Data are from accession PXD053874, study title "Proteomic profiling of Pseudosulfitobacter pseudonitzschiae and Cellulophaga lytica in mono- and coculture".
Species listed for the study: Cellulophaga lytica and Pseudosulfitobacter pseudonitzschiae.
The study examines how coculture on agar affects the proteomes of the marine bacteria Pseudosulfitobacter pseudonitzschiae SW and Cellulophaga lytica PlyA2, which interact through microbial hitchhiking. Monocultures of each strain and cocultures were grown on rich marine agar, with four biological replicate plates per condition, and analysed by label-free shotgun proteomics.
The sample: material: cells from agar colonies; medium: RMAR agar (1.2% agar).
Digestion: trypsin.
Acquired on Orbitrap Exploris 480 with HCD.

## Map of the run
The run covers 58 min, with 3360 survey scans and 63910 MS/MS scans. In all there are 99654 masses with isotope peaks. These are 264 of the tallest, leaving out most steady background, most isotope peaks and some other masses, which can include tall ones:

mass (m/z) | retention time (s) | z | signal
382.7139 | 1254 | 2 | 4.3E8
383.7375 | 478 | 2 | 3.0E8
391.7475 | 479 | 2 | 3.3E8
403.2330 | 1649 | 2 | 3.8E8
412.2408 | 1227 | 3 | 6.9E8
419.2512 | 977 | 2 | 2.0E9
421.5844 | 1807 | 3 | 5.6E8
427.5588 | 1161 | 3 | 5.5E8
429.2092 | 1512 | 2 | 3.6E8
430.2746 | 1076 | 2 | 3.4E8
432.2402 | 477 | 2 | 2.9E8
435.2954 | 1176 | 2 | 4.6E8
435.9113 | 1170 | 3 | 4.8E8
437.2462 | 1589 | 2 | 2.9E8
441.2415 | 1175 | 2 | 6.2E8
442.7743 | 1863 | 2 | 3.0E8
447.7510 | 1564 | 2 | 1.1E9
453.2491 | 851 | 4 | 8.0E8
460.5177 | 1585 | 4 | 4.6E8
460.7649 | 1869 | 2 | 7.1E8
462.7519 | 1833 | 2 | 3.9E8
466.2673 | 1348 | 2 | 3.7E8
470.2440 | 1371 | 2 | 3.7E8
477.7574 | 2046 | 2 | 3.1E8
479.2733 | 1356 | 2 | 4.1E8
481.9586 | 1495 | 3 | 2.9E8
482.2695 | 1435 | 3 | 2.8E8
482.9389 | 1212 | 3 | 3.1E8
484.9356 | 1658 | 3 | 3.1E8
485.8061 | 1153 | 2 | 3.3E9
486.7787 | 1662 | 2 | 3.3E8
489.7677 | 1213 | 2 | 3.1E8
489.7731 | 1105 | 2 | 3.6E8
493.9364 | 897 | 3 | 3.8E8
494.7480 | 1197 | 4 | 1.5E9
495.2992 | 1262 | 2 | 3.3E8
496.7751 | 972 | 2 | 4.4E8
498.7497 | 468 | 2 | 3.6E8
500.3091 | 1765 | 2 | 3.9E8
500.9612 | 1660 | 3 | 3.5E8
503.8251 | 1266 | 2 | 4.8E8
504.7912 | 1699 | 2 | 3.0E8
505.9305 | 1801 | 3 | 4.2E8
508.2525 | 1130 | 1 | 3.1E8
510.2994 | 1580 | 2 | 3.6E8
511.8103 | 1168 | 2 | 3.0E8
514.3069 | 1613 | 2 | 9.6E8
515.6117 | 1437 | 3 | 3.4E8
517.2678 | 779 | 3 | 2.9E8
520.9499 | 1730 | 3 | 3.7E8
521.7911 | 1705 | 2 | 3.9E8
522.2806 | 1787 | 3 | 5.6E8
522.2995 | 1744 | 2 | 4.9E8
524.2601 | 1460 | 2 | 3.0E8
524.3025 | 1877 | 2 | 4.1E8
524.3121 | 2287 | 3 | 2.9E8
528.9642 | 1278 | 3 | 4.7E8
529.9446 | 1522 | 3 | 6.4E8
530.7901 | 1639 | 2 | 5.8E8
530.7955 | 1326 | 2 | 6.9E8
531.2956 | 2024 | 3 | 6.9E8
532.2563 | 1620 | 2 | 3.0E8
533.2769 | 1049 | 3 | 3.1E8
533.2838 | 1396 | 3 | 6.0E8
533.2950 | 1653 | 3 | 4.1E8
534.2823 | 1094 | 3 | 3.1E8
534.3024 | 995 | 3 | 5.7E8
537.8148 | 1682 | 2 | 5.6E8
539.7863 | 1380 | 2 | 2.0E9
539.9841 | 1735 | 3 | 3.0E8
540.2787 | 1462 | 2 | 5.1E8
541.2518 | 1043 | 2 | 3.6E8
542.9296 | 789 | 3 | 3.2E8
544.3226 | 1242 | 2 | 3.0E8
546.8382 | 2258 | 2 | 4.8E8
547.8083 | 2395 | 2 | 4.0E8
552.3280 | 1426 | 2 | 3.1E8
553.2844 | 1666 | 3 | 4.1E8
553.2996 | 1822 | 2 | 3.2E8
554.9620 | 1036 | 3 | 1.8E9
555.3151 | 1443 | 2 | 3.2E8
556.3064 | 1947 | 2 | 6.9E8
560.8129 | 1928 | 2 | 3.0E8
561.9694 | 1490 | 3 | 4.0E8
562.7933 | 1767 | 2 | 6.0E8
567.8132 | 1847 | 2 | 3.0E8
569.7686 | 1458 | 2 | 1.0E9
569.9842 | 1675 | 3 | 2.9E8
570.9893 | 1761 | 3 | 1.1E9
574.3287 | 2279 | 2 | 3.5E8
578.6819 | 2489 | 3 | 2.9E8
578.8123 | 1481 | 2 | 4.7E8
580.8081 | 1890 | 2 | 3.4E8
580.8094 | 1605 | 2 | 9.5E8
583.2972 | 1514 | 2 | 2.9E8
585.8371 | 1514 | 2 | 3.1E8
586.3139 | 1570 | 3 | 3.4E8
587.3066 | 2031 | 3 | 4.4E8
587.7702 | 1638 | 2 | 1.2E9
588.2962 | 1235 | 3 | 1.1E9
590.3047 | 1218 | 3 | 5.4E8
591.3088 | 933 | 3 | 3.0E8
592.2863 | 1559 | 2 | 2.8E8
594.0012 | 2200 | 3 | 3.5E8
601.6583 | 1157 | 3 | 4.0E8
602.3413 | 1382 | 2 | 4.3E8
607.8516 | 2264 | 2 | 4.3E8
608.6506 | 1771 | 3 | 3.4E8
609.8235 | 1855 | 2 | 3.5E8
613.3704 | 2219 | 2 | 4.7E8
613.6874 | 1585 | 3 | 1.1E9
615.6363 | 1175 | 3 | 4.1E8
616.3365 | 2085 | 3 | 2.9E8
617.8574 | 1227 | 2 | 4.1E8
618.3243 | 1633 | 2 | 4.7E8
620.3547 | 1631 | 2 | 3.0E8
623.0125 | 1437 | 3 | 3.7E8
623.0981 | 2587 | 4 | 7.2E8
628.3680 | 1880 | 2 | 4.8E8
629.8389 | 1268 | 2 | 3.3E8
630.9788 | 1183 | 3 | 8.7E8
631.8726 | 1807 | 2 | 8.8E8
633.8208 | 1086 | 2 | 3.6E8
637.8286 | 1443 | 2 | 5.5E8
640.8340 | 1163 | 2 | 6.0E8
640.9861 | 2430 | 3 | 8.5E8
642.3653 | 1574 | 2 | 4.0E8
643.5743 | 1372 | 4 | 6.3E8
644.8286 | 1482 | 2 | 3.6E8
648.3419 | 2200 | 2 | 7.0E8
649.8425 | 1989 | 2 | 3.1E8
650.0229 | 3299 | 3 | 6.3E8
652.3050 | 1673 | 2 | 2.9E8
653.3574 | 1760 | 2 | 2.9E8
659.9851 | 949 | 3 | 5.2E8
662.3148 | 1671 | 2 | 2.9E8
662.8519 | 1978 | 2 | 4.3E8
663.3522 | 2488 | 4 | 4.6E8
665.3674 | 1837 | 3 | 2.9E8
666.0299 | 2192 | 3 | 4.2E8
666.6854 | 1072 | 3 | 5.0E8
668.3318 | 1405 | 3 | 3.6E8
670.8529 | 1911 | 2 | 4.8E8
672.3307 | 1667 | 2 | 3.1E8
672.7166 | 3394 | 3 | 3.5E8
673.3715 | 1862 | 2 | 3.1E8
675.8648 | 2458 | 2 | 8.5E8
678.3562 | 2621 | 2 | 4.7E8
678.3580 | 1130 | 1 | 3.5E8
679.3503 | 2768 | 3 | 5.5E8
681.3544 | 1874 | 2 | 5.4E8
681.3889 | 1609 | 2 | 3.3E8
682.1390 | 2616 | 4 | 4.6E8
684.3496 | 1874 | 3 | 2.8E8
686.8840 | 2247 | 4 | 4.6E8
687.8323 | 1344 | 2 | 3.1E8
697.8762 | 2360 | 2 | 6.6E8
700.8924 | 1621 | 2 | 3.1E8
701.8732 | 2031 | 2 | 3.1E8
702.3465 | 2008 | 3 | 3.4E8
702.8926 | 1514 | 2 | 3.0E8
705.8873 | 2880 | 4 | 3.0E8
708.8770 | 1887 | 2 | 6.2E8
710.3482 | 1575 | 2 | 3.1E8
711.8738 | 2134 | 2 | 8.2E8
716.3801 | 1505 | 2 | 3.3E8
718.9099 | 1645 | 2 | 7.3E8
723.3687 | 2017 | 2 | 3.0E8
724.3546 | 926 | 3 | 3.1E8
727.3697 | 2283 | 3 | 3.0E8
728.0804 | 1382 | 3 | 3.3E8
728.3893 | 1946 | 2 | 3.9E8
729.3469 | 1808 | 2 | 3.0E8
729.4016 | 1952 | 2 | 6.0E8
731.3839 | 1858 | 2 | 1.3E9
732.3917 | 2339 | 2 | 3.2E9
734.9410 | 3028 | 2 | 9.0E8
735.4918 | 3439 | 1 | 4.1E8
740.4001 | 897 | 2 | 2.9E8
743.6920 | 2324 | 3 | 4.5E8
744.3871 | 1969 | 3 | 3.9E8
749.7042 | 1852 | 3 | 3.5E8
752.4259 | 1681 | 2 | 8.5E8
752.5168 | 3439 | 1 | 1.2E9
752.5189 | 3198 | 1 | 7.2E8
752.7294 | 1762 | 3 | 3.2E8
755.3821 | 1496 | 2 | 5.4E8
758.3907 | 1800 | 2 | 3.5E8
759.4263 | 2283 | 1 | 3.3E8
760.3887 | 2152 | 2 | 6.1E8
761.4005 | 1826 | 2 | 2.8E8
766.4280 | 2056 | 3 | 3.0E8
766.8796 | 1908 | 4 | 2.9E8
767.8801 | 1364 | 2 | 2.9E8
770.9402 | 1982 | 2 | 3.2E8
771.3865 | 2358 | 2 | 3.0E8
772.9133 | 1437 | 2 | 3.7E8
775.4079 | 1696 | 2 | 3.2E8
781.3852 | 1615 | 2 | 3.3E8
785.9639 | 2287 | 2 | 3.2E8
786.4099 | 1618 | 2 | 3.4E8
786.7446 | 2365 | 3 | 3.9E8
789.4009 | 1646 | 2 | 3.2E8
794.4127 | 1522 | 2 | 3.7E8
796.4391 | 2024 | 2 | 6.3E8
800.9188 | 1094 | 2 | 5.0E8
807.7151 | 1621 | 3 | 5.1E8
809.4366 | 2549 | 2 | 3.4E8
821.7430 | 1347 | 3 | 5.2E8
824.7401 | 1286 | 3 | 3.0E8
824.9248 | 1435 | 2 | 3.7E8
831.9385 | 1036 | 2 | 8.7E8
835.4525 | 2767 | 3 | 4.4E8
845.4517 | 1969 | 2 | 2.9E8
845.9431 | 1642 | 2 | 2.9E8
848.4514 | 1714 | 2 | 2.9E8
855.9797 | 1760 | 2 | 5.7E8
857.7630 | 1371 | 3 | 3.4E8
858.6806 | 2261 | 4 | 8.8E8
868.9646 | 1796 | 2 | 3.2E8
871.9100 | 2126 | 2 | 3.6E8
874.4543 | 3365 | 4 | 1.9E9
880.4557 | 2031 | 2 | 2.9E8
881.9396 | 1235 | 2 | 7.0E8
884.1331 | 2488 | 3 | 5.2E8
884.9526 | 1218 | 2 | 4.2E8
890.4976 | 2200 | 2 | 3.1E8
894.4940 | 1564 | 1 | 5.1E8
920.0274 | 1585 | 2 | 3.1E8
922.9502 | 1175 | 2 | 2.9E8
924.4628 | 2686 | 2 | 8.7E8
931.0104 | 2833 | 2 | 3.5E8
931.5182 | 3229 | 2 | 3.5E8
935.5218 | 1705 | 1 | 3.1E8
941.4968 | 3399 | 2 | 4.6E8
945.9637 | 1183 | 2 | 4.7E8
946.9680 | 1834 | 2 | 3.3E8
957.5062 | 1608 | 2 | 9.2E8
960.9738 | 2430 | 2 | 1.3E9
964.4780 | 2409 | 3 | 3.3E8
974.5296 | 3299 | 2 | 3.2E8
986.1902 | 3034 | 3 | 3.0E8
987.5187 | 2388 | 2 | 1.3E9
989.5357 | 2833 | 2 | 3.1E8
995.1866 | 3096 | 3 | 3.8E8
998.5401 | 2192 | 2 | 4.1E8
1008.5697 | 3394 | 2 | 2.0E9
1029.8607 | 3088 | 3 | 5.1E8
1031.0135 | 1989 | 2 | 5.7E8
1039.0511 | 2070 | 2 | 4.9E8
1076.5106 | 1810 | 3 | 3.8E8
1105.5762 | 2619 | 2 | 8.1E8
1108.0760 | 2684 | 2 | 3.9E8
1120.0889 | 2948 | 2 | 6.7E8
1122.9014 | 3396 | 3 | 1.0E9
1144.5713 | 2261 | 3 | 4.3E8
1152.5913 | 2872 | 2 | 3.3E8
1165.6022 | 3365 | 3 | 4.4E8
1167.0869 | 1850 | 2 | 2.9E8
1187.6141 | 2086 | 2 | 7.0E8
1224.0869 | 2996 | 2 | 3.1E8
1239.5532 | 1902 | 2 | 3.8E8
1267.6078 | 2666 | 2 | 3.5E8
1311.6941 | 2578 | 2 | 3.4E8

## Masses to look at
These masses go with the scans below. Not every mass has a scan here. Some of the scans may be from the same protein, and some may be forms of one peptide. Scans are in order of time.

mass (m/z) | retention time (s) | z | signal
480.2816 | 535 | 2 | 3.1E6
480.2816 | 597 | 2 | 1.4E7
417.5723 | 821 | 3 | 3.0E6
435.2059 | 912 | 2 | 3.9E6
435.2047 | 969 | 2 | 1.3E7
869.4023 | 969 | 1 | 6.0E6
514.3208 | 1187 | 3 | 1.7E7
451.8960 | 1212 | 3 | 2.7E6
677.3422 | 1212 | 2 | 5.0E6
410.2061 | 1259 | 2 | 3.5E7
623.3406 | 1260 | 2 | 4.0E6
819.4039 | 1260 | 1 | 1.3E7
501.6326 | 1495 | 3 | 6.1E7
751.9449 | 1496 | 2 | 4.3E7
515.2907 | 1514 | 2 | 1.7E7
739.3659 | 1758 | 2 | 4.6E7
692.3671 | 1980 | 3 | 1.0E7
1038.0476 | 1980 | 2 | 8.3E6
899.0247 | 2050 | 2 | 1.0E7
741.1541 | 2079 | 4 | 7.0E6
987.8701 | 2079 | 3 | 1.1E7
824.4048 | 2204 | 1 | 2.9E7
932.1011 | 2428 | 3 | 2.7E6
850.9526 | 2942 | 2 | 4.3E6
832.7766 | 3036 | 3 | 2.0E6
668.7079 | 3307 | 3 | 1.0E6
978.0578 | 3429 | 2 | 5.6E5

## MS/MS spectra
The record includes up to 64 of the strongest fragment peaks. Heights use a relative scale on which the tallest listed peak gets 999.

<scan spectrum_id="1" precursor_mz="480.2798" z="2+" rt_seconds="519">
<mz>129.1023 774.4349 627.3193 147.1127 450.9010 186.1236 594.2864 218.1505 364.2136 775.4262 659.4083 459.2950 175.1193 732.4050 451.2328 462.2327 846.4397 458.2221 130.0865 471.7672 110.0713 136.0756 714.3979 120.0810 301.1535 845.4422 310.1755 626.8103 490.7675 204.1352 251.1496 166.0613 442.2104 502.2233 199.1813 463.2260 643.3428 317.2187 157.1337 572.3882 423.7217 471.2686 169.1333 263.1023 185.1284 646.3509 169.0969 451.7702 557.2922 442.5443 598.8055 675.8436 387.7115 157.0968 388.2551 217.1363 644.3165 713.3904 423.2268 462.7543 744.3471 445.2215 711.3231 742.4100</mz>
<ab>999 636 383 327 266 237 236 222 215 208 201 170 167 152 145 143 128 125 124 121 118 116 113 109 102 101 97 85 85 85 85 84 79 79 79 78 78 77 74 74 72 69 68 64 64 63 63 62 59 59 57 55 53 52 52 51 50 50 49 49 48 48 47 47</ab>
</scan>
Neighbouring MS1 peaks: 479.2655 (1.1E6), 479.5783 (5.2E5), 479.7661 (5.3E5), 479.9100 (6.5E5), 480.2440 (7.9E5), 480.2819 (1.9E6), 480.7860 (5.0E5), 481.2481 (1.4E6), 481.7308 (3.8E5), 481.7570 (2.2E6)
Ion assignments:
147.1127  y1+ +K
218.1505  y2+ +A
317.2187  y3+ +V
388.2551  y4+ +A
459.2950  y5+ +A
659.4083  y7+ +SI
774.4349  y8+ +D
451.7702  y9++ +K
186.1236  b2+ +GK
301.1535  b3+ +D
643.3428  b7+
742.4100  b8+ +V
129.1023  y1-H2O+
130.0865  y1-NH3+
169.0969  b2-NH3+
471.2686  p-H2O++
471.7672  p-NH3++
Rank 1: GKDSIAAVAK
Confidence: confident, 99%
Protein: DNA gyrase subunit A (gyrA, F0RHG5)

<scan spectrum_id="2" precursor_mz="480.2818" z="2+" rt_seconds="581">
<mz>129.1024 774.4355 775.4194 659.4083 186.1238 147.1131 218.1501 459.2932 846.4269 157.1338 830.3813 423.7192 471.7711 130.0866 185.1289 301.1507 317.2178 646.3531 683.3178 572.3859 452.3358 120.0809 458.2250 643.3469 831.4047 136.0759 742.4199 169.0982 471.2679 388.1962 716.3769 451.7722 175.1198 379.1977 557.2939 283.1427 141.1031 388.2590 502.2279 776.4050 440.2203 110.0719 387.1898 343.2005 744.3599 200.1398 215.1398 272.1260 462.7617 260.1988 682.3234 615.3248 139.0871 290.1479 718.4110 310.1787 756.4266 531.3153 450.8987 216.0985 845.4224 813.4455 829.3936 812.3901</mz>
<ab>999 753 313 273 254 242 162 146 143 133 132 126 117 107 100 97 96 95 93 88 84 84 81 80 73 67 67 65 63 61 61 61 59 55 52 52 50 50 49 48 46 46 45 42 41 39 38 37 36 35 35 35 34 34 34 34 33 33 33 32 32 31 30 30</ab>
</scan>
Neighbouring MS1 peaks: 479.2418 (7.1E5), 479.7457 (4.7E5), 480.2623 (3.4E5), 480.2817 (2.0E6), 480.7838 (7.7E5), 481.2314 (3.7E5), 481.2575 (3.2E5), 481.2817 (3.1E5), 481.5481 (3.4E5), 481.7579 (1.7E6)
The same precursor as scan 1. The peaks in common include scan 1's y1+, y2+, y3+, y4+, y5+, y7+, y8+ and y9++.
Ion assignments:
147.1131  y1+ +K
218.1501  y2+ +A
317.2178  y3+ +V
388.2590  y4+ +A
459.2932  y5+ +A
659.4083  y7+ +SI
774.4355  y8+ +D
451.7722  y9++ +K
186.1238  b2+ +GK
301.1507  b3+ +D
643.3469  b7+
742.4199  b8+ +V
813.4455  b9+ +A
129.1024  y1-H2O+
130.0866  y1-NH3+
200.1398  y2-H2O+
756.4266  y8-H2O+
169.0982  b2-NH3+
283.1427  b3-H2O+
471.2679  p-H2O++
471.7711  p-NH3++
157.1338  internal IA-CO
185.1289  internal IA
343.2005  internal SIAA
387.1898  internal DSIA
Rank 1: GKDSIAAVAK
Confidence: confident, 99%
Protein: DNA gyrase subunit A (gyrA, F0RHG5)

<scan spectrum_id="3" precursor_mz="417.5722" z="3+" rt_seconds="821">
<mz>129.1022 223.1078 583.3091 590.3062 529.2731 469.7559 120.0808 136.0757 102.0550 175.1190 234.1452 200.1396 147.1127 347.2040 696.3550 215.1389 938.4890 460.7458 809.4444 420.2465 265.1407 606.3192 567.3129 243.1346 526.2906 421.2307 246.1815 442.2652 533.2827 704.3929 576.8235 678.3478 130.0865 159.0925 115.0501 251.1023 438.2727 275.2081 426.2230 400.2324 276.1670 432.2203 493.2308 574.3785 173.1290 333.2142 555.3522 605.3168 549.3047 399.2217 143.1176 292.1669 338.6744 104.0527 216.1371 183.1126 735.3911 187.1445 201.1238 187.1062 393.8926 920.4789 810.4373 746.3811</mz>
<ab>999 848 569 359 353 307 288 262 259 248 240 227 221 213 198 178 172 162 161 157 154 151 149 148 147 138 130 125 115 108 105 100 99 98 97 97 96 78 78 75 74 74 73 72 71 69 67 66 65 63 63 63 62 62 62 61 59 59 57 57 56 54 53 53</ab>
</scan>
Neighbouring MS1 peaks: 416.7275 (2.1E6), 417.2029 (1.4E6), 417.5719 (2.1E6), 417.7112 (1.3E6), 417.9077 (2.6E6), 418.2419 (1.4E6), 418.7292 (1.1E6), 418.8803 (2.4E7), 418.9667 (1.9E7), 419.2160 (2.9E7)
Ion assignments: none made
Rank 1: no reliable match

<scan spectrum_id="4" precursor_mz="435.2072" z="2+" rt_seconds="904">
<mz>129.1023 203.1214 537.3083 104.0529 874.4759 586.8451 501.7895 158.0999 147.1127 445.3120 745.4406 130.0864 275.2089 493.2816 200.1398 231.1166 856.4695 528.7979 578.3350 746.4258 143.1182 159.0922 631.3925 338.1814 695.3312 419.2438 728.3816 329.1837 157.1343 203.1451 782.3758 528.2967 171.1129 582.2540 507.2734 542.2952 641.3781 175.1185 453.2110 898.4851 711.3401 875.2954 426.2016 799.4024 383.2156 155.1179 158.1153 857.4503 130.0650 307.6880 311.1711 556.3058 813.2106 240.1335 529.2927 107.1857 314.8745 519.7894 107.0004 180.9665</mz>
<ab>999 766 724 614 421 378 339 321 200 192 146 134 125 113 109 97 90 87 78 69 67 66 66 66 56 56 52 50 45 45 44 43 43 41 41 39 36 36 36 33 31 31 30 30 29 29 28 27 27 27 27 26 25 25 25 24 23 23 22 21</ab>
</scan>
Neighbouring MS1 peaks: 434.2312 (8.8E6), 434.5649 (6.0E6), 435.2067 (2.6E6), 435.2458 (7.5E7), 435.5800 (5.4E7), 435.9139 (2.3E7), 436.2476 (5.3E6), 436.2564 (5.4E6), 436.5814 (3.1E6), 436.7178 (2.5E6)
Ion assignments:
175.1185  y1+ +R
338.1814  y2+ +Y
453.2110  y3+ +D
582.2540  y4+ +E
695.3312  y5+ +L
782.3758  y6+ +S
426.2016  p-H2O++
Rank 1: SSLEDYR
Confidence: probable, 90%
Protein: DNA gyrase subunit A (gyrA, F0RHG5)
Likely interfering peptide: MVAKENWGLKK/3 at m/z 435.25, with y1+ 147.1127, b2+ 231.1166, y2+ 275.2089, y4+ 445.3120, y5+ 631.3925, y6+ 745.4406, y7+ 874.4759

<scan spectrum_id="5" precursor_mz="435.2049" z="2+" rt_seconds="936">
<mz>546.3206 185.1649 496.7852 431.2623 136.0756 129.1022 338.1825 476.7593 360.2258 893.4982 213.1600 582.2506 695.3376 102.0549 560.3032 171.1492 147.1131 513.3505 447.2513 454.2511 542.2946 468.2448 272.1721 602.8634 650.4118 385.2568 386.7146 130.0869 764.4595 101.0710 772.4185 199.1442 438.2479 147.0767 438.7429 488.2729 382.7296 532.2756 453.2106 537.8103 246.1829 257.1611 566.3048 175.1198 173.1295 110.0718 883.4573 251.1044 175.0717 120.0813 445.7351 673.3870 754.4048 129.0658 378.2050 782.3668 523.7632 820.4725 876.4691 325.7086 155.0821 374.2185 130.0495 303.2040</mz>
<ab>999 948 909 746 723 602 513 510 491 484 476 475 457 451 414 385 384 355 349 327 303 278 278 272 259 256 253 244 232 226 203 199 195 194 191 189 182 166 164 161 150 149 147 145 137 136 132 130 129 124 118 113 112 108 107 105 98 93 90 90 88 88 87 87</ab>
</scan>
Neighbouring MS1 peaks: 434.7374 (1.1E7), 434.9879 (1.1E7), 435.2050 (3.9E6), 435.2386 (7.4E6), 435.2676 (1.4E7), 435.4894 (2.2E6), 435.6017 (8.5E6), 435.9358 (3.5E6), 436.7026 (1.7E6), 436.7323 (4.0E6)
Same precursor as scan 4. Recurring here: scan 4's y1+, y2+, y3+, y4+, y5+ and y6+.
Ion assignments:
175.1198  y1+ +R
338.1825  y2+ +Y
453.2106  y3+ +D
582.2506  y4+ +E
695.3376  y5+ +L
782.3668  y6+ +S
175.0717  b2+ +SS
147.0767  a2+
102.0549  imm. E
136.0756  imm. Y
Rank 1: SSLEDYR
Confidence: confident, 99%
Protein: DNA gyrase subunit A (gyrA, F0RHG5)
Likely interfering peptide: KLKEGTDYQLEAGGVK/4 at m/z 434.74, with y1+ 147.1131, y2+ 246.1829, y3+ 303.2040, y4+ 360.2258, y5+ 431.2623, y6+ 560.3032, y7+ 673.3870, b7+ 772.4185

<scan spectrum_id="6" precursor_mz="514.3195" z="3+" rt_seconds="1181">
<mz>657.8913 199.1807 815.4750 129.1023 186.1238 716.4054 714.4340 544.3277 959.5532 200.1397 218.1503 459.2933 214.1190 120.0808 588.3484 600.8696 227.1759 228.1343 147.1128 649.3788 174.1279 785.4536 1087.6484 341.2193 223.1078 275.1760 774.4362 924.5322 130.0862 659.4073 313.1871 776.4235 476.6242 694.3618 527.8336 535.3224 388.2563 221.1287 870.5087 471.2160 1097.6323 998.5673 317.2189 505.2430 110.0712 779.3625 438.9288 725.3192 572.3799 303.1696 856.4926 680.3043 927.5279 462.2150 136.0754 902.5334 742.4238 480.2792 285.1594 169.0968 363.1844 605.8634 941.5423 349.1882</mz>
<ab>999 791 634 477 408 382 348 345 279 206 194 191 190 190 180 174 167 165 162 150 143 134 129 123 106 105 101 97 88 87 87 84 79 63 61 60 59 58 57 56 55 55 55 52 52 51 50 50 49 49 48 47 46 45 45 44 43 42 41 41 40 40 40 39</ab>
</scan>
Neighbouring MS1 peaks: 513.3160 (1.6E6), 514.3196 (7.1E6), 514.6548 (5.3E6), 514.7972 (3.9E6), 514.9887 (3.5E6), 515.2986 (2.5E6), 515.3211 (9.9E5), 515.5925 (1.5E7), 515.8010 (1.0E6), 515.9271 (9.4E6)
Compared with scan 2, the neutral mass is about 581.39 Da heavier. The peaks in common include scan 2's y1+, y2+, y3+, y4+, y5+, y7+ and y8+.
Ion assignments:
147.1128  y1+ +K
218.1503  y2+ +A
317.2189  y3+ +V
388.2563  y4+ +A
459.2933  y5+ +A
572.3799  y6+ +I
659.4073  y7+ +S
774.4362  y8+ +D
902.5334  y9+ +K
959.5532  y10+ +G
480.2792  y10++
1087.6484  y11+ +K
544.3277  y11++
600.8696  y12++ +I
657.8913  y13++ +N
438.9288  y13+++
714.4340  y14++ +I
476.6242  y14+++
227.1759  b2+ +LI
341.2193  b3+ +N
129.1023  y1-H2O+
130.0862  y1-NH3+
200.1397  y2-H2O+
941.5423  y10-H2O+
535.3224  y11-H2O++
649.3788  y13-NH3++
199.1807  a2+
186.1238  internal KG
228.1343  internal IN
Rank 1: LINIKGKDSIAAVAK
Confidence: confident, 99%
Protein: DNA gyrase subunit A (gyrA, F0RHG5)
Likely interfering peptide: NVVQQVVSR/2 at m/z 514.80, with b2+ 214.1190, b3+ 313.1871, y5+ 588.3484, y6+ 716.4054, y7+ 815.4750

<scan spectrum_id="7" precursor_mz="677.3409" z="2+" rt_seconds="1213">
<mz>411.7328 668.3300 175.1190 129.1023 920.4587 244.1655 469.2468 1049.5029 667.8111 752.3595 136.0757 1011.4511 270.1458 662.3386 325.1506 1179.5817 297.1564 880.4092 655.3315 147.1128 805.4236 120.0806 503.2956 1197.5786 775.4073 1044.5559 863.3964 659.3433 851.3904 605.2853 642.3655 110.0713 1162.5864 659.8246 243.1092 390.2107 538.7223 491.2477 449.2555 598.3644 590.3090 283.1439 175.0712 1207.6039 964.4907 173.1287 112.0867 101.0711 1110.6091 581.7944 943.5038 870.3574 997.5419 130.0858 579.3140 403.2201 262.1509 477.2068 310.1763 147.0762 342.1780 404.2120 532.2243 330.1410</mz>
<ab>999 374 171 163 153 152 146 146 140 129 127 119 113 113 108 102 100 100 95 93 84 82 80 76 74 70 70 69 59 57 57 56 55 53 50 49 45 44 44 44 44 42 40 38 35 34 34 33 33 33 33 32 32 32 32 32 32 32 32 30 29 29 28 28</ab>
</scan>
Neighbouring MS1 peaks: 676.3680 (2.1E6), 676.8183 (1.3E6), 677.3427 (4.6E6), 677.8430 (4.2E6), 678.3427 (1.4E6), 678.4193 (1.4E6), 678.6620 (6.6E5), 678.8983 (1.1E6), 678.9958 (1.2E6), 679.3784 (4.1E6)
Ion assignments:
175.1190  y1+ +R
390.2107  y3+ +TN
503.2956  y4+ +I
411.7328  y6++ +YR
469.2468  y7++ +D
590.3090  y9++ +LE
175.0712  b2+ +SS
532.2243  b5+ +LED
851.3904  b7+ +YR
642.3655  y5-NH3+
805.4236  y6-NH3+
403.2201  y6-NH3++
920.4587  y7-NH3+
1049.5029  y8-NH3+
1162.5864  y9-NH3+
581.7944  y9-NH3++
270.1458  b3-H2O+
147.0762  a2+
668.3300  p-H2O++
112.0867  imm. R-NH3
136.0757  imm. Y
Rank 1: SSLEDYRITNR
Confidence: confident, 99%
Protein: DNA gyrase subunit A (gyrA, F0RHG5)

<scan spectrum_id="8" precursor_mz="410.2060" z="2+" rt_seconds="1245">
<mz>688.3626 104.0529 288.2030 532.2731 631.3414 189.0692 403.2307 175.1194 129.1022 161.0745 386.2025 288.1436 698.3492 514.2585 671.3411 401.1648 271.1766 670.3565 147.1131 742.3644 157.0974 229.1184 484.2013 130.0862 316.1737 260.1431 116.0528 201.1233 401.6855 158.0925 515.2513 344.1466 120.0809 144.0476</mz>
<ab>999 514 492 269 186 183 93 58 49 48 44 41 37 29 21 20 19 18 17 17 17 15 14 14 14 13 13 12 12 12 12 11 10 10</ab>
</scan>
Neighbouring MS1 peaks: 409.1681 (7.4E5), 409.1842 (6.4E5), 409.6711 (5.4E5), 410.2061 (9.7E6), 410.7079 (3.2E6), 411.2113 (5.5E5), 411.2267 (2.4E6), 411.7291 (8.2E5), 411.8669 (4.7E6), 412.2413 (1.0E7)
Ion assignments:
175.1194  y1+ +R
288.2030  y2+ +L
403.2307  y3+ +D
532.2731  y4+ +E
631.3414  y5+ +V
316.1737  y5++
688.3626  y6+ +G
189.0692  b2+ +MG
158.0925  y1-NH3+
271.1766  y2-NH3+
386.2025  y3-NH3+
514.2585  y4-H2O+
515.2513  y4-NH3+
670.3565  y6-H2O+
671.3411  y6-NH3+
161.0745  a2+
260.1431  a3+
129.1022  internal GV-CO
157.0974  internal GV
201.1233  internal VE-CO
229.1184  internal VE
344.1466  internal VED
401.1648  internal GVED
104.0529  imm. M
Rank 1: MGVEDLR
Confidence: confident, 99%
Protein: DNA gyrase subunit A (gyrA, F0RHG5)

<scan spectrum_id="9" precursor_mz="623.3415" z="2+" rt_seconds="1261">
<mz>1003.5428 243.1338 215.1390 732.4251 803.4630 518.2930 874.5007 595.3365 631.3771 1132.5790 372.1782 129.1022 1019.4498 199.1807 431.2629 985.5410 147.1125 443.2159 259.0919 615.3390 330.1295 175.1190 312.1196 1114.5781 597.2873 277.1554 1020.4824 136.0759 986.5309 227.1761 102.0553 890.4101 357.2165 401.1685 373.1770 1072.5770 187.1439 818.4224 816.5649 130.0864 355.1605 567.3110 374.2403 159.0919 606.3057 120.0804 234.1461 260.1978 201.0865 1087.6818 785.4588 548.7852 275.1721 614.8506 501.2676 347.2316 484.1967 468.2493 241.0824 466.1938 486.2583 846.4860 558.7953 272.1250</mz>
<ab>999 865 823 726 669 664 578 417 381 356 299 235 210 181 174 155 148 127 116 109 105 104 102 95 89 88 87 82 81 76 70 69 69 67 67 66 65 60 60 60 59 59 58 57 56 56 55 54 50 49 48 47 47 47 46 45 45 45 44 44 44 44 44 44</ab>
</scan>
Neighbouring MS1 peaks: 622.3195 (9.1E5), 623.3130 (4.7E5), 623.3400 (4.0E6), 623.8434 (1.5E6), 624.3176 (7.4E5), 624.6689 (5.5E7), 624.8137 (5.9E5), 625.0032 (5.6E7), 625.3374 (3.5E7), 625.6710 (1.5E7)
Ion assignments:
147.1125  y1+ +K
260.1978  y2+ +L
374.2403  y3+ +N
431.2629  y4+ +G
518.2930  y5+ +S
631.3771  y6+ +I
732.4251  y7+ +T
803.4630  y8+ +A
874.5007  y9+ +A
1003.5428  y10+ +E
1132.5790  y11+ +E
243.1338  b2+ +IE
372.1782  b3+ +E
443.2159  b4+ +A
129.1022  y1-H2O+
130.0864  y1-NH3+
357.2165  y3-NH3+
501.2676  y5-NH3+
785.4588  y8-H2O+
985.5410  y10-H2O+
1114.5781  y11-H2O+
597.2873  b6-H2O+
215.1390  a2+
201.0865  internal EA
241.0824  internal EE-H2O
259.0919  internal EE
272.1250  internal EAA
312.1196  internal EEA-H2O
330.1295  internal EEA
401.1685  internal EEAA
102.0553  imm. E
Rank 1: IEEAATISGNLK
Confidence: confident, 99%
Protein: Major facilitator superfamily MFS_1 (Celly_2494, F0RI30)

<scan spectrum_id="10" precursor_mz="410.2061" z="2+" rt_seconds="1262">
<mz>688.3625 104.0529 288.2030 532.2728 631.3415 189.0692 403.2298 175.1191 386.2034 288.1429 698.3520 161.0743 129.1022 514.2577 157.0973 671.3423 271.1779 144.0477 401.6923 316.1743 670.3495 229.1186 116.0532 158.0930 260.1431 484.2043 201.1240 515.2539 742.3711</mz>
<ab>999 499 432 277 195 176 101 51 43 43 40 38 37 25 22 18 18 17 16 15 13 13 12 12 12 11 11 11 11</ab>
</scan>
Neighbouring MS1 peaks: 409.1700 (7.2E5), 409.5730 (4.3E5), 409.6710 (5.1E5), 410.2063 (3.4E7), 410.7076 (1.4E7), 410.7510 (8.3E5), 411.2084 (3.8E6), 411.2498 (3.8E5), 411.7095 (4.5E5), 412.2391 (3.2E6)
The same precursor as scan 8 and at about the same time. The peaks in common include scan 8's b2+, y1+, y2+, y3+, y4+, y5+, y5++ and y6+.
Ion assignments:
175.1191  y1+ +R
288.2030  y2+ +L
403.2298  y3+ +D
532.2728  y4+ +E
631.3415  y5+ +V
316.1743  y5++
688.3625  y6+ +G
189.0692  b2+ +MG
158.0930  y1-NH3+
271.1779  y2-NH3+
386.2034  y3-NH3+
514.2577  y4-H2O+
670.3495  y6-H2O+
671.3423  y6-NH3+
161.0743  a2+
260.1431  a3+
401.6923  p-NH3++
129.1022  internal GV-CO
157.0973  internal GV
201.1240  internal VE-CO
229.1186  internal VE
104.0529  imm. M
Rank 1: MGVEDLR
Confidence: confident, 99%
Protein: DNA gyrase subunit A (gyrA, F0RHG5)

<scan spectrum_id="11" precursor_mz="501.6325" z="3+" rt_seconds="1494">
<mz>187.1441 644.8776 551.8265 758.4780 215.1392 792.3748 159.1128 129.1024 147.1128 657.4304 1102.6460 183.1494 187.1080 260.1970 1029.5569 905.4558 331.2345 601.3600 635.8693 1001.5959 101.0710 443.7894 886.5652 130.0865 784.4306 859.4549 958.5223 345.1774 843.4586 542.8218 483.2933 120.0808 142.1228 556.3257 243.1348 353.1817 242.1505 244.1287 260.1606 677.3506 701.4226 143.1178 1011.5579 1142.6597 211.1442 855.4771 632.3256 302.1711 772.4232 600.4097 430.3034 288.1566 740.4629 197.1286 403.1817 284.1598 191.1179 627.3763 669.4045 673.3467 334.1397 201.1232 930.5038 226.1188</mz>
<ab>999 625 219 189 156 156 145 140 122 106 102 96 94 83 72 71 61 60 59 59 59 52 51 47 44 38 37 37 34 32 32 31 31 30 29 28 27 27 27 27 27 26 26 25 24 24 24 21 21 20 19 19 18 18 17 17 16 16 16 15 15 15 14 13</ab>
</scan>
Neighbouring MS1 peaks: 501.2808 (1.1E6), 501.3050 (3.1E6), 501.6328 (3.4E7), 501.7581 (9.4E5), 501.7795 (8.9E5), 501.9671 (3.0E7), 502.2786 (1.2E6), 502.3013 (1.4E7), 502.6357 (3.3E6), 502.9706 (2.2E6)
Ion assignments:
147.1128  y1+ +K
260.1970  y2+ +I
331.2345  y3+ +A
430.3034  y4+ +V
600.4097  y6+ +GL
657.4304  y7+ +G
758.4780  y8+ +T
886.5652  y9+ +K
443.7894  y9++
1001.5959  y10+ +D
1102.6460  y11+ +T
551.8265  y11++
601.3600  y12++ +V
644.8776  y13++ +S
701.4226  y14++ +I
215.1392  b2+ +TI
302.1711  b3+ +S
129.1024  y1-H2O+
130.0865  y1-NH3+
740.4629  y8-H2O+
542.8218  y11-H2O++
635.8693  y13-H2O++
197.1286  b2-H2O+
284.1598  b3-H2O+
187.1441  a2+
159.1128  internal SV-CO
187.1080  internal SV
201.1232  internal IS
244.1287  internal DK
288.1566  internal SVT
345.1774  internal TDK
403.1817  internal SVTD
Rank 1: TISVTDKTGGLVAIK
Confidence: confident, 99%
Protein: DNA gyrase subunit A (gyrA, F0RHG5)

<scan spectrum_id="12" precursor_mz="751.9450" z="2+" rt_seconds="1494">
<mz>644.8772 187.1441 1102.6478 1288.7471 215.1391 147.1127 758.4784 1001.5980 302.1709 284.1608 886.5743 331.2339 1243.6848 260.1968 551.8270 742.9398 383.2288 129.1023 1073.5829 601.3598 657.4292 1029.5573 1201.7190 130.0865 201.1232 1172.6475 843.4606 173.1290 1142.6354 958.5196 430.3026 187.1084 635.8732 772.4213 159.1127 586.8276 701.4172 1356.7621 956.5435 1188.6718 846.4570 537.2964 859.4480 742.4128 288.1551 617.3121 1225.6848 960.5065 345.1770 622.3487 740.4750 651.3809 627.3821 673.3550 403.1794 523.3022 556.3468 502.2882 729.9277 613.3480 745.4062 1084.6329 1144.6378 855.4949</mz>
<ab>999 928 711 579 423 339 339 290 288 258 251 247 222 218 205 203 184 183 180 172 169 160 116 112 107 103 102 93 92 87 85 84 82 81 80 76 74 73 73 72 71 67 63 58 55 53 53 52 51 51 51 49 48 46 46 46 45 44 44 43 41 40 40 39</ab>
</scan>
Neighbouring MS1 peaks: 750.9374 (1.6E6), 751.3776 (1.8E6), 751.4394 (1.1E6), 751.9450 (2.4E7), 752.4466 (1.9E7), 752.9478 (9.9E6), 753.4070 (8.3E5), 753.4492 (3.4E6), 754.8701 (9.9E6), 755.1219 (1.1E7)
The same neutral mass as scan 11, in a different charge state and at about the same time. Shared peaks include scan 11's y8+, y9+, y10+, y11+, y11++, y12++, y13++ and y14++.
Ion assignments:
147.1127  y1+ +K
260.1968  y2+ +I
331.2339  y3+ +A
430.3026  y4+ +V
657.4292  y7+ +GGL
758.4784  y8+ +T
886.5743  y9+ +K
1001.5980  y10+ +D
1102.6478  y11+ +T
551.8270  y11++
1201.7190  y12+ +V
601.3598  y12++
1288.7471  y13+ +S
644.8772  y13++
701.4172  y14++ +I
215.1391  b2+ +TI
302.1709  b3+ +S
502.2882  b5+ +VT
617.3121  b6+ +D
745.4062  b7+ +K
846.4570  b8+ +T
960.5065  b10+ +GG
1073.5829  b11+ +L
537.2964  b11++
1172.6475  b12+ +V
586.8276  b12++
1243.6848  b13+ +A
622.3487  b13++
1356.7621  b14+ +I
129.1023  y1-H2O+
130.0865  y1-NH3+
1084.6329  y11-H2O+
635.8732  y13-H2O++
284.1608  b3-H2O+
383.2288  b4-H2O+
1225.6848  b13-H2O+
613.3480  b13-H2O++
187.1441  a2+
742.9398  p-H2O++
159.1127  internal SV-CO
173.1290  internal IS-CO
187.1084  internal SV
201.1232  internal IS
288.1551  internal SVT
345.1770  internal TDK
403.1794  internal SVTD
Rank 1: TISVTDKTGGLVAIK
Confidence: confident, 99%
Protein: DNA gyrase subunit A (gyrA, F0RHG5)

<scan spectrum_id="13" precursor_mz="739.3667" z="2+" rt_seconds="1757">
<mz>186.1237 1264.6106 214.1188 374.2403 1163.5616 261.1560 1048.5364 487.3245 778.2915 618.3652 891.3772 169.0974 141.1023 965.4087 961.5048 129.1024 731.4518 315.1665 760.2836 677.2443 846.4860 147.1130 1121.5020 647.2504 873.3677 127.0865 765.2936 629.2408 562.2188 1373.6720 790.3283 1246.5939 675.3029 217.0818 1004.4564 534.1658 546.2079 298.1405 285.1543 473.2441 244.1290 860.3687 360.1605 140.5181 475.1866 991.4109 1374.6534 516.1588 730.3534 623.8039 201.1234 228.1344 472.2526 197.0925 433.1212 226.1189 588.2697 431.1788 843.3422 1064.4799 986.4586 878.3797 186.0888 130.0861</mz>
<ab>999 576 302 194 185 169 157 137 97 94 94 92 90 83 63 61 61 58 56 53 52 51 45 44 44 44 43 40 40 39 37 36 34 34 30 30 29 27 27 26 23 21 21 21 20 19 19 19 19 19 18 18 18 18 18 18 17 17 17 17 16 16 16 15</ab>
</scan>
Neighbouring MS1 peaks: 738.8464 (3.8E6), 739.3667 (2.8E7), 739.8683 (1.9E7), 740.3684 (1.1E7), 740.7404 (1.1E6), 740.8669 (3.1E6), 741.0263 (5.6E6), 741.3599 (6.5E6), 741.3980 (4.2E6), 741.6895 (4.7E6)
Ion assignments:
147.1130  y1+ +K
261.1560  y2+ +N
374.2403  y3+ +I
487.3245  y4+ +I
618.3652  y5+ +M
731.4518  y6+ +L
961.5048  y8+ +DD
1048.5364  y9+ +S
1163.5616  y10+ +D
1264.6106  y11+ +T
214.1188  b2+ +NV
315.1665  b3+ +T
860.3687  b8+
991.4109  b9+ +M
129.1024  y1-H2O+
130.0861  y1-NH3+
244.1290  y2-NH3+
472.2526  y8-H2O++
1246.5939  y11-H2O+
623.8039  y11-H2O++
197.0925  b2-NH3+
298.1405  b3-NH3+
843.3422  b8-NH3+
186.1237  a2+
730.3534  p-H2O++
201.1234  internal VT
217.0818  internal TD
228.1344  internal IN
360.1605  internal DLM
431.1788  internal SDDL
433.1212  internal DSDD
473.2441  internal DLMI
475.1866  internal DDLM
Rank 1: NVTDSDDLMIINK
Confidence: confident, 99%
Protein: DNA gyrase subunit A (gyrA, F0RHG5)

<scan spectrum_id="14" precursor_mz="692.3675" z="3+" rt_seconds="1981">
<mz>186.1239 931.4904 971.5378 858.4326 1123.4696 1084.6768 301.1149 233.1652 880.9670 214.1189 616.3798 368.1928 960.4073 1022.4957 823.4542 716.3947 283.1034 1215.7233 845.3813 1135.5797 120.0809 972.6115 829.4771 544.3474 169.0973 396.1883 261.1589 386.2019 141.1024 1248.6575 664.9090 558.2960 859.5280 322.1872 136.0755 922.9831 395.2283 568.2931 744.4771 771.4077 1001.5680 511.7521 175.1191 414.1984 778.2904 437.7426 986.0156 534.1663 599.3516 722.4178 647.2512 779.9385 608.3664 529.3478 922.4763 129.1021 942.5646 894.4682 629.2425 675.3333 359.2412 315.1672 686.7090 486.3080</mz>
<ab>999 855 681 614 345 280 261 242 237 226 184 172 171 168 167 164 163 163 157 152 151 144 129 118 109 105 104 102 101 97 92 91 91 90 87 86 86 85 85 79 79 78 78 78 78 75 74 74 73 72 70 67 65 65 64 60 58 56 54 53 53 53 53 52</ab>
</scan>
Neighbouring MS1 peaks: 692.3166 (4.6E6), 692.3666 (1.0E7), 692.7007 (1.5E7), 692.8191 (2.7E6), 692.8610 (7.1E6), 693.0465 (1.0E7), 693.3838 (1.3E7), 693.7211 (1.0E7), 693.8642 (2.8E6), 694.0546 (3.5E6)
Relative to scan 13, the neutral mass is about 597.36 Da heavier. Recurring here: scan 13's b2+ and b3+. Shifted by that mass: scan 13's y1+ to 744.4771 (y7+ here), y4+ to 1084.6768 (y10+ here), y5+ to 1215.7233 (y11+ here).
Ion assignments:
175.1191  y1+ +R
359.2412  y3+ +AI
529.3478  y5+ +GI
616.3798  y6+ +S
744.4771  y7+ +K
486.3080  y9++ +IN
1084.6768  y10+ +I
1215.7233  y11+ +M
608.3664  y11++
664.9090  y12++ +L
722.4178  y13++ +D
779.9385  y14++ +D
823.4542  y15++ +S
880.9670  y16++ +D
931.4904  y17++ +T
214.1189  b2+ +NV
315.1672  b3+ +T
599.3516  y6-NH3+
922.4763  y17-H2O++
922.9831  y17-NH3++
186.1239  a2+
Rank 1: NVTDSDDLMIINKSGIAIR
Confidence: confident, 99%
Protein: DNA gyrase subunit A (gyrA, F0RHG5)
Likely interfering peptide: EGNIISNVYTFK/2 at m/z 692.86, with b3+ 301.1149, y3+ 395.2283, b4+ 414.1984, y4+ 558.2960, y6+ 771.4077, y7+ 858.4326

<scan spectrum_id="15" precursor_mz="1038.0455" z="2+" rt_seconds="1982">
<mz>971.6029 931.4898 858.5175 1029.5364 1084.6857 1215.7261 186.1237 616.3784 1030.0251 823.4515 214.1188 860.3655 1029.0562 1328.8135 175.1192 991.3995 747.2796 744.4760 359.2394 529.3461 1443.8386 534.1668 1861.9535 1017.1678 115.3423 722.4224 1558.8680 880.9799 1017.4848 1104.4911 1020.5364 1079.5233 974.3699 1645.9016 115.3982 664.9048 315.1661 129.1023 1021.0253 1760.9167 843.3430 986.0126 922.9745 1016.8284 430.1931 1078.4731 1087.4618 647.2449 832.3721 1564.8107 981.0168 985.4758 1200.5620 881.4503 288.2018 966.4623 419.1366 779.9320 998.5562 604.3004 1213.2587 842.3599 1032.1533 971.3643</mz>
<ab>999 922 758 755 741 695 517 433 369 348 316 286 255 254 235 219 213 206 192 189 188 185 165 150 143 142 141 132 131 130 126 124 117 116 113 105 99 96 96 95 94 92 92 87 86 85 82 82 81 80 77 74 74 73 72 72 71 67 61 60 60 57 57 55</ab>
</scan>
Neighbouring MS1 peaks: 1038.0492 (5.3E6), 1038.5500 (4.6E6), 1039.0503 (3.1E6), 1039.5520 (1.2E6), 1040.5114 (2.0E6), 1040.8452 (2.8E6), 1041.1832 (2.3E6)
The same neutral mass as scan 14, in a different charge state and at about the same time. Shared peaks include scan 14's y7+, y10+, y11+, y12++, y13++, y14++, y15++ and y17++.
Ion assignments:
175.1192  y1+ +R
288.2018  y2+ +I
359.2394  y3+ +A
529.3461  y5+ +GI
616.3784  y6+ +S
744.4760  y7+ +K
858.5175  y8+ +N
971.6029  y9+ +I
1084.6857  y10+ +I
1215.7261  y11+ +M
1328.8135  y12+ +L
664.9048  y12++
1443.8386  y13+ +D
722.4224  y13++
1558.8680  y14+ +D
779.9320  y14++
1645.9016  y15+ +S
823.4515  y15++
1760.9167  y16+ +D
1861.9535  y17+ +T
931.4898  y17++
981.0168  y18++ +V
214.1188  b2+ +NV
315.1661  b3+ +T
430.1931  b4+ +D
747.2796  b7+ +SDD
860.3655  b8+ +L
991.3995  b9+ +M
1104.4911  b10+ +I
922.9745  y17-NH3++
842.3599  b8-H2O+
843.3430  b8-NH3+
974.3699  b9-NH3+
1087.4618  b10-NH3+
186.1237  a2+
832.3721  a8+
1029.5364  p-NH3++
Rank 1: NVTDSDDLMIINKSGIAIR
Confidence: confident, 99%
Protein: DNA gyrase subunit A (gyrA, F0RHG5)

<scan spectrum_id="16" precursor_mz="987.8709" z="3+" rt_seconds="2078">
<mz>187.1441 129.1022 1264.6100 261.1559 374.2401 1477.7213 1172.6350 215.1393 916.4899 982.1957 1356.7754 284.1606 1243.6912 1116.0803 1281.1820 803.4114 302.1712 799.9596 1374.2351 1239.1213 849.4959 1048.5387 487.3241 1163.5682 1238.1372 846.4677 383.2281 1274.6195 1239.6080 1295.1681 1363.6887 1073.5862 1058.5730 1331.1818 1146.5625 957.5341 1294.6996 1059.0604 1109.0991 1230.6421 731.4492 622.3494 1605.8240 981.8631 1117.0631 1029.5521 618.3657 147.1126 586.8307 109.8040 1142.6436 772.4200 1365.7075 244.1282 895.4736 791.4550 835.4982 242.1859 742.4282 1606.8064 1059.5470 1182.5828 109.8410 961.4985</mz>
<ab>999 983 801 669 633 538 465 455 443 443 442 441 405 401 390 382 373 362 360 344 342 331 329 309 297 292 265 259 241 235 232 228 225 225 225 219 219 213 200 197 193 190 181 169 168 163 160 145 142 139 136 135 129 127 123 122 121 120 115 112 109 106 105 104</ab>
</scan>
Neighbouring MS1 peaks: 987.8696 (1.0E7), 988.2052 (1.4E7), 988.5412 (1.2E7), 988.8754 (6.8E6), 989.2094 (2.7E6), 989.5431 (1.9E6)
Against scan 11, the neutral mass is about 1458.72 Da heavier. Shared peaks include that scan's b2+, b3+ and y1+. Shifted by that mass, divided by the ion's charge: scan 11's y11++ to 1281.1820 (y24++ here), y13++ to 1374.2351 (y26++ here).
Ion assignments:
147.1126  y1+ +K
261.1559  y2+ +N
374.2401  y3+ +I
487.3241  y4+ +I
618.3657  y5+ +M
731.4492  y6+ +L
961.4985  y8+ +DD
1048.5387  y9+ +S
1163.5682  y10+ +D
1264.6100  y11+ +T
1363.6887  y12+ +V
1477.7213  y13+ +N
1605.8240  y14+ +K
803.4114  y14++
895.4736  y16++ +AI
1109.0991  y21++
1281.1820  y24++ +TDK
1374.2351  y26++ +SV
916.4899  y26+++
215.1393  b2+ +TI
302.1712  b3+ +S
1073.5862  b11+
586.8307  b12++ +V
1243.6912  b13+ +A
622.3494  b13++
1356.7754  b14+ +I
799.9596  b16++ +KN
849.4959  b17++ +V
957.5341  b19++ +TD
1116.0803  b22++ +SDD
1238.1372  b24++ +LM
129.1022  y1-H2O+
244.1282  y2-NH3+
1365.7075  y26-NH3++
284.1606  b3-H2O+
383.2281  b4-H2O+
791.4550  b16-NH3++
187.1441  a2+
981.8631  p-H2O+++
982.1957  p-NH3+++
242.1859  internal IK
Rank 1: TISVTDKTGGLVAIKNVTDSDDLMIINK
Confidence: confident, 99%
Protein: DNA gyrase subunit A (gyrA, F0RHG5)

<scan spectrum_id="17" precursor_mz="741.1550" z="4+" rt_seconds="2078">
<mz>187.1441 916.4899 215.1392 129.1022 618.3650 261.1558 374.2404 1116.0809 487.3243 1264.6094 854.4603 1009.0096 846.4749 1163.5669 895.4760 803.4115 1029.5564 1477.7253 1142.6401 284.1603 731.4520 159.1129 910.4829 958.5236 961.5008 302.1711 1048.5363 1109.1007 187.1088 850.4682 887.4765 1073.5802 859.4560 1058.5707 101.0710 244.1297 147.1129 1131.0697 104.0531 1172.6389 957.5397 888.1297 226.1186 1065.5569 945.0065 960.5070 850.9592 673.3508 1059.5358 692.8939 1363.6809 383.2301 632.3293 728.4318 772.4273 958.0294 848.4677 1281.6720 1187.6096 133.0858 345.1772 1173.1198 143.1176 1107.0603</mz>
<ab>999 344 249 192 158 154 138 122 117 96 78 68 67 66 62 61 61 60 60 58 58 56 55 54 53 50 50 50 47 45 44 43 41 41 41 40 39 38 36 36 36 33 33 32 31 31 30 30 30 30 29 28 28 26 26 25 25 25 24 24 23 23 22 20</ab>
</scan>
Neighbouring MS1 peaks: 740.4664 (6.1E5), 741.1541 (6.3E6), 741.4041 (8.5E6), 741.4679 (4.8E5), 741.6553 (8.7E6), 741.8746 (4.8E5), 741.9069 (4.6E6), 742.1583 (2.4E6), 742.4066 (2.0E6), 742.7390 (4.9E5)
The same neutral mass as scan 16, in a different charge state and at about the same time. Recurring here: that scan's y10+, y11+, y12+, y13+, y14++, y16++, y21++ and y26+++.
Ion assignments:
147.1129  y1+ +K
261.1558  y2+ +N
374.2404  y3+ +I
487.3243  y4+ +I
618.3650  y5+ +M
731.4520  y6+ +L
846.4749  y7+ +D
961.5008  y8+ +D
1048.5363  y9+ +S
1163.5669  y10+ +D
1264.6094  y11+ +T
1363.6809  y12+ +V
1477.7253  y13+ +N
803.4115  y14++ +K
895.4760  y16++ +AI
945.0065  y17++ +V
1109.1007  y21++
854.4603  y24+++ +TDK
887.4765  y25+++ +V
916.4899  y26+++ +S
215.1392  b2+ +TI
302.1711  b3+ +S
960.5070  b10+
1073.5802  b11+ +L
1172.6389  b12+ +V
957.5397  b19++
1058.5707  b21++ +SD
1116.0809  b22++ +D
129.1022  y1-H2O+
244.1297  y2-NH3+
850.9592  y15-H2O++
284.1603  b3-H2O+
383.2301  b4-H2O+
1107.0603  b22-H2O++
187.1441  a2+
159.1129  internal SV-CO
187.1088  internal SV
345.1772  internal TDK
104.0531  imm. M
Rank 1: TISVTDKTGGLVAIKNVTDSDDLMIINK
Confidence: confident, 99%
Protein: DNA gyrase subunit A (gyrA, F0RHG5)

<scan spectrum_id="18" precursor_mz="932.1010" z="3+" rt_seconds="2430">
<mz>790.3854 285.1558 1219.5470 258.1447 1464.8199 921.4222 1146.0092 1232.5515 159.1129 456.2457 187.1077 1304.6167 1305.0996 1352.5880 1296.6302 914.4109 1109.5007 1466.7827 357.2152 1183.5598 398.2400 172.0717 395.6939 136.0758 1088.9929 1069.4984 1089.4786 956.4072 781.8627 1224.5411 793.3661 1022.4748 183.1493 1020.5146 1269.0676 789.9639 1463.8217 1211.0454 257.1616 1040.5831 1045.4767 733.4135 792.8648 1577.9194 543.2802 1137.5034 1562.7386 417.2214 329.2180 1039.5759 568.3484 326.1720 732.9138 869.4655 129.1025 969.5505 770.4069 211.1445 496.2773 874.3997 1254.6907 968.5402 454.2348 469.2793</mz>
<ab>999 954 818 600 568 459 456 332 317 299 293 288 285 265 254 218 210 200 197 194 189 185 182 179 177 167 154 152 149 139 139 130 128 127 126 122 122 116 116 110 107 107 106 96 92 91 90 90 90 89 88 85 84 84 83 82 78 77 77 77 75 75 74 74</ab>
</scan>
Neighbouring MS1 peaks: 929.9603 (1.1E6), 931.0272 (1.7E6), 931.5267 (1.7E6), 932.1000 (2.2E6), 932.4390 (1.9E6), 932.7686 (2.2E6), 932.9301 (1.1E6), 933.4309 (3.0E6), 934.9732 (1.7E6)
Ion assignments: none made
Rank 1: no peptide assigned

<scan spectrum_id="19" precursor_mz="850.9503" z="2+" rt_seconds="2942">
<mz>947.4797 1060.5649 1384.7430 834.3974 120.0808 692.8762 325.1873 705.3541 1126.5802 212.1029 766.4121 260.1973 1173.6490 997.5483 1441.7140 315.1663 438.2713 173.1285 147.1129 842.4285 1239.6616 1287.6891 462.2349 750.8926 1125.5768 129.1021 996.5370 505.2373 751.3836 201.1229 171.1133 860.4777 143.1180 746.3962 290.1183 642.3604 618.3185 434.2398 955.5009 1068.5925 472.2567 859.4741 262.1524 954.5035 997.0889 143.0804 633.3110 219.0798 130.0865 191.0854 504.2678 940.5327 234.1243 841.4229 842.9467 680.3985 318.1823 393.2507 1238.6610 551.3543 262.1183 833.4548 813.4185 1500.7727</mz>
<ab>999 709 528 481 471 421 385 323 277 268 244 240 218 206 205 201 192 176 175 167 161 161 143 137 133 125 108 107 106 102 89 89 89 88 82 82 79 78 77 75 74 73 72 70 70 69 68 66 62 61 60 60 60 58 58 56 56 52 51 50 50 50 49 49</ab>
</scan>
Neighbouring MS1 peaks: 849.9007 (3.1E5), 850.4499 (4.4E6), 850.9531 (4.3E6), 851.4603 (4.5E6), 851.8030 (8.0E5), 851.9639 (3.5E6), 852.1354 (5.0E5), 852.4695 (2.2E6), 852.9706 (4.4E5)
Ion assignments: none made
Rank 1: not identified
A peptide near this m/z would explain some peaks: SLNFIEHIIEEDLK/2 at m/z 850.45, with y1+ 147.1129, b2+ 201.1229, y2+ 260.1973, b3+ 315.1663, b4+ 462.2349, y4+ 504.2678, y5+ 633.3110, y6+ 746.3962, b7+ 841.4229, y7+ 859.4741, b8+ 954.5035, y8+ 996.5370, y9+ 1125.5768, y10+ 1238.6610

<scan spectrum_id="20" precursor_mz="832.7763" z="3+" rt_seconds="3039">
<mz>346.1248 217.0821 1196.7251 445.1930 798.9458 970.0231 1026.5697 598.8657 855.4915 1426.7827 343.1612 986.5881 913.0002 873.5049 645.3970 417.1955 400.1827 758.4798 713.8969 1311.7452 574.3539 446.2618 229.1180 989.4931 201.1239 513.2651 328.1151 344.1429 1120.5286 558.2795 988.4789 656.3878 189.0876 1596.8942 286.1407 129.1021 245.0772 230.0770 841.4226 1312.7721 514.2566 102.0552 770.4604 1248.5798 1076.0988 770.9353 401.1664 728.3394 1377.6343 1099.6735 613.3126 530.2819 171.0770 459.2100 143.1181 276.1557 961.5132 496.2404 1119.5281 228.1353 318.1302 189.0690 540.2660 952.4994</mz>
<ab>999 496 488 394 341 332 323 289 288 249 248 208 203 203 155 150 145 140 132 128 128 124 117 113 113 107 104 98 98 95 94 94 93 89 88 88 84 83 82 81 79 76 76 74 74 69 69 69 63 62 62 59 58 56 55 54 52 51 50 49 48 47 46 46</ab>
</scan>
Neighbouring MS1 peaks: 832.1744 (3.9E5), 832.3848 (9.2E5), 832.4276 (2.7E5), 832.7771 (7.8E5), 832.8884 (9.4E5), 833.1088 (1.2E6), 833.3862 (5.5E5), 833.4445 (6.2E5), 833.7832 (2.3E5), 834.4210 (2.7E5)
Ion assignments: none made
Rank 1: not identified

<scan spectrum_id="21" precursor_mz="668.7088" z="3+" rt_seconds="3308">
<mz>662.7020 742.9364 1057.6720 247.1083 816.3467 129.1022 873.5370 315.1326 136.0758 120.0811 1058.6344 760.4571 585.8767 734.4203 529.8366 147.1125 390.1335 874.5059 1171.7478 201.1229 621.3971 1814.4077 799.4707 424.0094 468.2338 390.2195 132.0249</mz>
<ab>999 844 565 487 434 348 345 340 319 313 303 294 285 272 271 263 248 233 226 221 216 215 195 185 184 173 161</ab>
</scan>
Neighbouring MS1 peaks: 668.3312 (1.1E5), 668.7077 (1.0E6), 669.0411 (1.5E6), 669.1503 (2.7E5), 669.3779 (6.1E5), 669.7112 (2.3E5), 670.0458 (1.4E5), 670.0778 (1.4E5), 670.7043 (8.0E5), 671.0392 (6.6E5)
Ion assignments: none made
Rank 1: no reliable match

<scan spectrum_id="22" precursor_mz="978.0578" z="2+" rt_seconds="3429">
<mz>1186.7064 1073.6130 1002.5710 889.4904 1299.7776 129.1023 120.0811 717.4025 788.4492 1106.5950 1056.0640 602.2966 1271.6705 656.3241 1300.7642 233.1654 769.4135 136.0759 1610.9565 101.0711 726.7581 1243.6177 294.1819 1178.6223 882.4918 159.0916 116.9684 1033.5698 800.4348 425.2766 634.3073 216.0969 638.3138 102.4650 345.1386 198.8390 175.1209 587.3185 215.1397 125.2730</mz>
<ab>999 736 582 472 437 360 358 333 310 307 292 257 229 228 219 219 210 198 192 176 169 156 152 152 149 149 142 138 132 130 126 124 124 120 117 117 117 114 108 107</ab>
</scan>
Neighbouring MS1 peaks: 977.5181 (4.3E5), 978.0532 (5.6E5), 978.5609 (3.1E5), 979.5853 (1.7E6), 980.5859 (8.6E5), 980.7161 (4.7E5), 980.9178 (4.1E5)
Ion assignments:
175.1209  y1+ +R
717.4025  y7+
788.4492  y8+ +A
889.4904  y9+ +T
1002.5710  y10+ +L
1073.6130  y11+ +A
1186.7064  y12+ +L
1299.7776  y13+ +I
1610.9565  y16+ +PTL
216.0969  b3+ +SGA
345.1386  b4+ +E
656.3241  b7+ +PTL
769.4135  b8+ +I
882.4918  b9+ +L
638.3138  b7-H2O+
215.1397  internal TL
425.2766  internal PTLI
Rank 1: SGAEPTLILALTAGLMAVAR
Confidence: confident, 99%
Protein: Major facilitator superfamily MFS_1 (Celly_2494, F0RI30)

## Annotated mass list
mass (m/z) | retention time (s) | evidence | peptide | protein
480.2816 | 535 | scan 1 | GKDSIAAVAK | gyrA
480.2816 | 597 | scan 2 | GKDSIAAVAK | gyrA
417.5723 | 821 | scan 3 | unassigned | -
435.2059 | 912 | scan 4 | SSLEDYR | gyrA
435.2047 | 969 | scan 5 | SSLEDYR | gyrA
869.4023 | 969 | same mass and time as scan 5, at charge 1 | SSLEDYR | gyrA
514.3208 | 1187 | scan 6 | LINIKGKDSIAAVAK | gyrA
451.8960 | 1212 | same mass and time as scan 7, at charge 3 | SSLEDYRITNR | gyrA
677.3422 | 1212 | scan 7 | SSLEDYRITNR | gyrA
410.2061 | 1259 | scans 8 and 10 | MGVEDLR | gyrA
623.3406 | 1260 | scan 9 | IEEAATISGNLK | Major facilitator superfamily MFS_1 (F0RI30)
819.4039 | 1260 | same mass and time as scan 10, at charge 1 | MGVEDLR | gyrA
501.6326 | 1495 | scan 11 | TISVTDKTGGLVAIK | gyrA
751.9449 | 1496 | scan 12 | TISVTDKTGGLVAIK | gyrA
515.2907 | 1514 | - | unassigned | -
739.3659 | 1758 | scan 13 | NVTDSDDLMIINK | gyrA
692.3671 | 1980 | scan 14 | NVTDSDDLMIINKSGIAIR | gyrA
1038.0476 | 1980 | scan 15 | NVTDSDDLMIINKSGIAIR | gyrA
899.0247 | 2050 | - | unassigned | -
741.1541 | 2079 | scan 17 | TISVTDKTGGLVAIKNVTDSDDLMIINK | gyrA
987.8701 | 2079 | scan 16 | TISVTDKTGGLVAIKNVTDSDDLMIINK | gyrA
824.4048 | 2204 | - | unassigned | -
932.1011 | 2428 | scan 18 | unassigned | -
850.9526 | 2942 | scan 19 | unassigned | -
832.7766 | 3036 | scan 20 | unassigned | -
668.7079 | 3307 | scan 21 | unassigned | -
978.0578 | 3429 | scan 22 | SGAEPTLILALTAGLMAVAR | Major facilitator superfamily MFS_1 (F0RI30)

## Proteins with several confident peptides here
- Scans 1, 2, 4, 5, 6, 7, 8, 10, 11, 12, 13, 14, 15, 16 and 17: 9 peptides of DNA gyrase subunit A (gyrA, F0RHG5). These scans cover residues 726-736, 743-783 and 794-808 of its 851 residues.
- Scans 9 and 22: 2 peptides of Major facilitator superfamily MFS_1 (Celly_2494, F0RI30). These scans cover residues 196-207 and 242-261 of its 451 residues.